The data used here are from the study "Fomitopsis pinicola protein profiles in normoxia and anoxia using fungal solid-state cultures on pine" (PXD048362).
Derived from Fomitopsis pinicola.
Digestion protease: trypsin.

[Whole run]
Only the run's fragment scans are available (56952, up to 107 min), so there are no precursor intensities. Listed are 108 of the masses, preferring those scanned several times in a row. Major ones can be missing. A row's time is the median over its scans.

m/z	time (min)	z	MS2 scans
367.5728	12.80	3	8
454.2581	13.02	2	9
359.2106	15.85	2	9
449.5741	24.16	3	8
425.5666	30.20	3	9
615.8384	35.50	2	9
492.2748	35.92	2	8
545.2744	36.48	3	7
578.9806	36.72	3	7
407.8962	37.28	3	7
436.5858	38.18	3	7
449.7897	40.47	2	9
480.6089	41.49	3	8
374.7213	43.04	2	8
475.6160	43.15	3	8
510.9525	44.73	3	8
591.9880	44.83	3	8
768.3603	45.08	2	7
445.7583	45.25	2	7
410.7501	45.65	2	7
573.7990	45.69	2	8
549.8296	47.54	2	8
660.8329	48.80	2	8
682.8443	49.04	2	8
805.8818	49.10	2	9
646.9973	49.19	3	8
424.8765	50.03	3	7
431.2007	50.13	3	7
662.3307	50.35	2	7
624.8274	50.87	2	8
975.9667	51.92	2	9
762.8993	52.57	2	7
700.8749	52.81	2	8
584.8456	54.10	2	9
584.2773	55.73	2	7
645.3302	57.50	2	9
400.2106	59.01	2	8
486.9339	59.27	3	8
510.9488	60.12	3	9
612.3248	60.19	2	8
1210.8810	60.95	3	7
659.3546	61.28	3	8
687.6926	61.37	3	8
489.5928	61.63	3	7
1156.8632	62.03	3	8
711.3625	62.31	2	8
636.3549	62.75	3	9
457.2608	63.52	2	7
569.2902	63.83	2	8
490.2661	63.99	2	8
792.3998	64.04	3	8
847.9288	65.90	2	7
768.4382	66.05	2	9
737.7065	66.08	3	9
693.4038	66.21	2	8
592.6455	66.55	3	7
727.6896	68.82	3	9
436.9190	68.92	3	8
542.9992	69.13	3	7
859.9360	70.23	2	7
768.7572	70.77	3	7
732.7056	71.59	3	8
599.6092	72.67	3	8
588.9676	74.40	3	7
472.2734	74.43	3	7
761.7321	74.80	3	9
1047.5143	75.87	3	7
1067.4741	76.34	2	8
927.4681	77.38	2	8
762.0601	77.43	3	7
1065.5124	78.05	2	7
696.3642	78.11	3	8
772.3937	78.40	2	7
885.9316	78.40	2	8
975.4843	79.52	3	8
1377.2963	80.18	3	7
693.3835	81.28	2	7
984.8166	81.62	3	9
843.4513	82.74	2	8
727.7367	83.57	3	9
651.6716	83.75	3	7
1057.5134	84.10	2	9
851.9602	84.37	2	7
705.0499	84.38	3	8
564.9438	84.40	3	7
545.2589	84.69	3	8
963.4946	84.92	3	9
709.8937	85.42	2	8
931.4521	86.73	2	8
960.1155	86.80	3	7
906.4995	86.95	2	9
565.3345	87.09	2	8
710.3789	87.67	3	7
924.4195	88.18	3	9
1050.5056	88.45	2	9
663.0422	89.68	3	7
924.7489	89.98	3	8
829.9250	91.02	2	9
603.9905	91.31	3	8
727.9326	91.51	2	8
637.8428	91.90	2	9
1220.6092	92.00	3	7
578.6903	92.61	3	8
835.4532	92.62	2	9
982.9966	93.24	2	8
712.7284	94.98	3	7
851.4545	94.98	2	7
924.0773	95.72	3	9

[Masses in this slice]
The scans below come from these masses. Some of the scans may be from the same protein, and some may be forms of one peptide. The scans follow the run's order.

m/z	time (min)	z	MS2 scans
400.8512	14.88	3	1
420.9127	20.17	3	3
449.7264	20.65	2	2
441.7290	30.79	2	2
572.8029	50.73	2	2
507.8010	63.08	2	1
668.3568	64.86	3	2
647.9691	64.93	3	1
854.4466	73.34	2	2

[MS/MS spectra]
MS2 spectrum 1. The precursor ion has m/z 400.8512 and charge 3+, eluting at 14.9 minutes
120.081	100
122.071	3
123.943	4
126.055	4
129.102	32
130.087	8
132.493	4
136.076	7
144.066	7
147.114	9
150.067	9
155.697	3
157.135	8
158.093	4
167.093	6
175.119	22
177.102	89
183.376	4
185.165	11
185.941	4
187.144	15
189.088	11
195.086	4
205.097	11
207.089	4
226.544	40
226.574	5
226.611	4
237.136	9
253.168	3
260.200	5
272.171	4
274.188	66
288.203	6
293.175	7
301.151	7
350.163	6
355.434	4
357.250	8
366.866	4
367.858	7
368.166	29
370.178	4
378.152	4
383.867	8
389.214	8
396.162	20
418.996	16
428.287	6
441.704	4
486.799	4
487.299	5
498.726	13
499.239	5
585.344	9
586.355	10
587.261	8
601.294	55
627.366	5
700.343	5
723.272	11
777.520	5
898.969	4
Peak annotations: y1 +R (175.12), y2 +V (274.19), y3 +D (389.21), y5 +PD (601.29), y5(2+) (301.15), y8(2+) +SGH (441.70), y10(2+) +GG (498.73), b2 +GF (205.10), y1-NH3 (158.09), a2 (177.10), GH-CO internal (167.09), GH internal (195.09), F immonium (120.08)
Candidate: GFGGSGHPDDVR
Chance of being right: 0.99
Runners-up: none
Source protein: AB hydrolase-1 domain-containing protein (FOMPIDRAFT_1050327, S8E3P9, Fomitopsis schrenkii)

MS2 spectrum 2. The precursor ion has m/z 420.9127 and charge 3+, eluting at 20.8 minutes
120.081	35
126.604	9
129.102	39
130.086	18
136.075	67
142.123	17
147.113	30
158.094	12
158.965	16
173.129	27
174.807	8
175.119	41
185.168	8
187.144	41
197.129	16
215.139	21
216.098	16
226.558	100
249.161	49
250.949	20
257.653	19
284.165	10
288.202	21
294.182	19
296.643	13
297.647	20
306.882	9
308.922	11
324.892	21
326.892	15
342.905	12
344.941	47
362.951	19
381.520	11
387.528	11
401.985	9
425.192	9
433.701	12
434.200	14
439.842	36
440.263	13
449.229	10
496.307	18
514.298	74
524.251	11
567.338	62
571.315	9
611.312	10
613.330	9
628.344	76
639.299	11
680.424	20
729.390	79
Peak annotations: no ion series assigned
Candidate: no reliable match

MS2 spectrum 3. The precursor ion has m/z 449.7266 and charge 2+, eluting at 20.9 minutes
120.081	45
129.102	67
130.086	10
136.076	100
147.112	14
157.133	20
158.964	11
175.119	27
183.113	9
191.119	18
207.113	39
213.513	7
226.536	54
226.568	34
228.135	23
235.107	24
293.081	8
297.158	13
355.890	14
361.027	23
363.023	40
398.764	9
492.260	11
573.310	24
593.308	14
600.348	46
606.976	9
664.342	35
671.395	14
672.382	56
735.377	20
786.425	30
Peak annotations: y1 +R (175.12), y4 +M[+15.9949]LG (492.26), y5 +T (593.31), y5(2+) (297.16), y6 +A (664.34), y7 +A (735.38), b2 +YA (235.11), y6-CH4SO (600.35), a2 (207.11), Y immonium (136.08)
Candidate: YAATM[+15.9949]LGR
Chance of being right: 0.99
Runners-up: none
Source protein: Heme haloperoxidase family profile domain-containing protein (FOMPIDRAFT_99721, S8FKR1, Fomitopsis schrenkii)

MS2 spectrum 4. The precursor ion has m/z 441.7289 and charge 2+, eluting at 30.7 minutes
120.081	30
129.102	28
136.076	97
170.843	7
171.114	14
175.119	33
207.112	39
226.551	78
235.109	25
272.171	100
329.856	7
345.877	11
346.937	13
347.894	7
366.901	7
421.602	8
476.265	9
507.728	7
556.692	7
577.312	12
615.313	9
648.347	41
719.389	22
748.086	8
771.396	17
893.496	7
Against scan 3, the neutral mass is about 16.00 Da lighter. The peaks in common include scan 3's b2 and y1. Moved by the same mass: scan 3's y4 to 476.27, y5 to 577.31, y6 to 648.35, y7 to 719.39.
Peak annotations: y1 +R (175.12), y4 +MLG (476.27), y5 +T (577.31), y6 +A (648.35), y7 +A (719.39), b2 +YA (235.11), a2 (207.11), LG internal (171.11), Y immonium (136.08)
Candidate: YAATMLGR
Chance of being right: 0.99
Runners-up: none
Source protein: Heme haloperoxidase family profile domain-containing protein (FOMPIDRAFT_99721, S8FKR1, Fomitopsis schrenkii)

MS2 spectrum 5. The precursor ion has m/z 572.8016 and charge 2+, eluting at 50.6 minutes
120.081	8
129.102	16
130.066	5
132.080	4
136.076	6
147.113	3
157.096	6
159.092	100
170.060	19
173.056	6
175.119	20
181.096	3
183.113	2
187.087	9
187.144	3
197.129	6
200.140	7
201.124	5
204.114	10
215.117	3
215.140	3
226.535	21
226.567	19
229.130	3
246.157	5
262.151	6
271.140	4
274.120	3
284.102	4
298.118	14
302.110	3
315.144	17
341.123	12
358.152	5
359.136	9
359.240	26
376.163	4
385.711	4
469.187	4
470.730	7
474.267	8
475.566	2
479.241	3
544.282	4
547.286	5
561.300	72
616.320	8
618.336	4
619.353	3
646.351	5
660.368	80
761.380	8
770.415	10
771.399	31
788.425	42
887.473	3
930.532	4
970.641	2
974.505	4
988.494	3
Peak annotations: y1 +R (175.12), y2 +S (262.15), y5 +GLD (547.29), y6 +V (646.35), y7 +D (761.38), y9 +NI (988.49), y10(2+) +V (544.28), b2 +GV (157.10), b3 +N (271.14), a2 (129.10)
Candidate: GVNIDVGLDSR
Chance of being right: 0.90
Runners-up: none
Source protein: ABC transporter domain-containing protein (DAEQUDRAFT_738491, A0A165PYU2, Daedalea quercina)
Probable second peptide in the scan: GDWQVSDIAR (2+), giving b2 (173.06), y2 (246.16), b3 (359.14), y3 (359.24), y4 (474.27), y5 (561.30), y6 (660.37), y7 (788.43), y8 (974.51)

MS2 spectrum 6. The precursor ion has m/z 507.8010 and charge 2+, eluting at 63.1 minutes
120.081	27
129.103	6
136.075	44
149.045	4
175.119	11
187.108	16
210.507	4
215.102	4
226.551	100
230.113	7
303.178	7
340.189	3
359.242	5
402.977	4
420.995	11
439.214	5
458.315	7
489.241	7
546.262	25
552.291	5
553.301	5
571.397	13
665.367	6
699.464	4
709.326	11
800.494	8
Peak annotations: y1 +R (175.12), y3 +LA (359.24), y4 +V (458.32), y5 +L (571.40), y6 +Q (699.46), y7 +T (800.49), b2 +DV (215.10), a2 (187.11)
Candidate: DVTQLVLAR
Chance of being right: 0.99
Runners-up: none
Source protein: AP complex subunit sigma (DAEQUDRAFT_748308, A0A165U3Q8, Daedalea quercina)

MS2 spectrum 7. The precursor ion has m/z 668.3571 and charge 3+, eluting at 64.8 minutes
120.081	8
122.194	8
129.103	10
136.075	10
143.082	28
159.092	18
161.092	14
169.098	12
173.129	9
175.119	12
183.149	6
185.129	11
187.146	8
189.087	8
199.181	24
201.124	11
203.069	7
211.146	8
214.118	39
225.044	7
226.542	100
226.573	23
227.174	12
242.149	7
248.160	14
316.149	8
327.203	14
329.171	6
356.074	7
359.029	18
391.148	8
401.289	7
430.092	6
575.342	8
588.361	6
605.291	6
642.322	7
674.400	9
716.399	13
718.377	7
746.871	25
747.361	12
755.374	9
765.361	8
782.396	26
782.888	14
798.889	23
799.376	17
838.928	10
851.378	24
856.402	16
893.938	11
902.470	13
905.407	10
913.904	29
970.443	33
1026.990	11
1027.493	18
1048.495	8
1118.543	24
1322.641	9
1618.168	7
Peak annotations: y2 +TK (248.16), y6 (716.40), y8 +AD (902.47), y10 +SE (1118.54), y12 +GF (1322.64), y13(2+) +L (718.38), y14(2+) +G (746.87), y15(2+) +A (782.40), y16(2+) +L (838.93), b2 +AA (143.08), b3 +A (214.12), b4 +L (327.20), y1-H2O (129.10), LAG internal (242.15), F immonium (120.08)
Candidate: AAALLAGLGFSEADQSRPTK
Chance of being right: 0.99
Runners-up: none
Source protein: ABC transporter domain-containing protein (DAEQUDRAFT_738491, A0A165PYU2, Daedalea quercina)

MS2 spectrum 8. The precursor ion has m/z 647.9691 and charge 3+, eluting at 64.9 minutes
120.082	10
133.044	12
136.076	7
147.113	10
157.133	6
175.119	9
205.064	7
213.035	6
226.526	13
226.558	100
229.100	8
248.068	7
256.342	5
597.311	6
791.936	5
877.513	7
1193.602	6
Peak annotations: y1 +R (175.12), y8 (877.51), y11 +NAM (1193.60), y11(2+) (597.31), b2 +SC[+57.0215] (248.07), C(cam) immonium (133.04)
Candidate: SC[+57.0215]C[+57.0215]PMINAMANHGILPR
Chance of being right: 0.60
Runners-up: SC[+57.0215]C[+57.0215]PMLNAMANHGILPR, probability 0.30
Source protein: Heme haloperoxidase family profile domain-containing protein (FOMPIDRAFT_99721, S8FKR1, Fomitopsis schrenkii)

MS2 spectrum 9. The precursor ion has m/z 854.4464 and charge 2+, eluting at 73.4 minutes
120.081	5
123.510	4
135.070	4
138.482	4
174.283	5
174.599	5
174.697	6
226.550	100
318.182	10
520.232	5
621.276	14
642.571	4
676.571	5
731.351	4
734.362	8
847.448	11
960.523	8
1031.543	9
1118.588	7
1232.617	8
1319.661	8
Peak annotations: y5 (520.23), y6 +T (621.28), y7 +L (734.36), y8 +L (847.45), y9 +L (960.52), y11 +SA (1118.59), y12 +N (1232.62), y13 +S (1319.66), b3 +IFG (318.18), F immonium (120.08)
Candidate: IFGASNSALLLTAC[+57.0215]GGR
Chance of being right: 0.99
Runners-up: none
Source protein: Heme haloperoxidase family profile domain-containing protein (FOMPIDRAFT_99721, S8FKR1, Fomitopsis schrenkii)

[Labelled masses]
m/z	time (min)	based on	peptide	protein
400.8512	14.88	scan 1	GFGGSGHPDDVR	AB hydrolase-1 domain-containing protein (S8E3P9)
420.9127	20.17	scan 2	unassigned	-
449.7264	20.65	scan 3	YAATM[+15.9949]LGR	Heme haloperoxidase family profile domain-containing protein (S8FKR1)
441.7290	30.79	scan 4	YAATMLGR	Heme haloperoxidase family profile domain-containing protein (S8FKR1)
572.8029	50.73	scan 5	GVNIDVGLDSR	ABC transporter domain-containing protein (A0A165PYU2)
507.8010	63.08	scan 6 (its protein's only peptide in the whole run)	DVTQLVLAR	AP complex subunit sigma (A0A165U3Q8) (rests on one peptide)
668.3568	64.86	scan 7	AAALLAGLGFSEADQSRPTK	ABC transporter domain-containing protein (A0A165PYU2)
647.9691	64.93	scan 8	SC[+57.0215]C[+57.0215]PMINAMANHGILPR (I or L uncertain)	Heme haloperoxidase family profile domain-containing protein (S8FKR1)
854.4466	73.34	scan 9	IFGASNSALLLTAC[+57.0215]GGR	Heme haloperoxidase family profile domain-containing protein (S8FKR1)

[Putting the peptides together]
- Scans 3, 4, 8 and 9: 3 peptides of Heme haloperoxidase family profile domain-containing protein (FOMPIDRAFT_99721, S8FKR1, Fomitopsis schrenkii). These scans cover residues 77-93, 124-131 and 219-235 of its 299 residues.
- Scans 5 and 7: 2 peptides of ABC transporter domain-containing protein (DAEQUDRAFT_738491, A0A165PYU2, Daedalea quercina). These scans cover residues 336-355 and 538-548 of its 735 residues.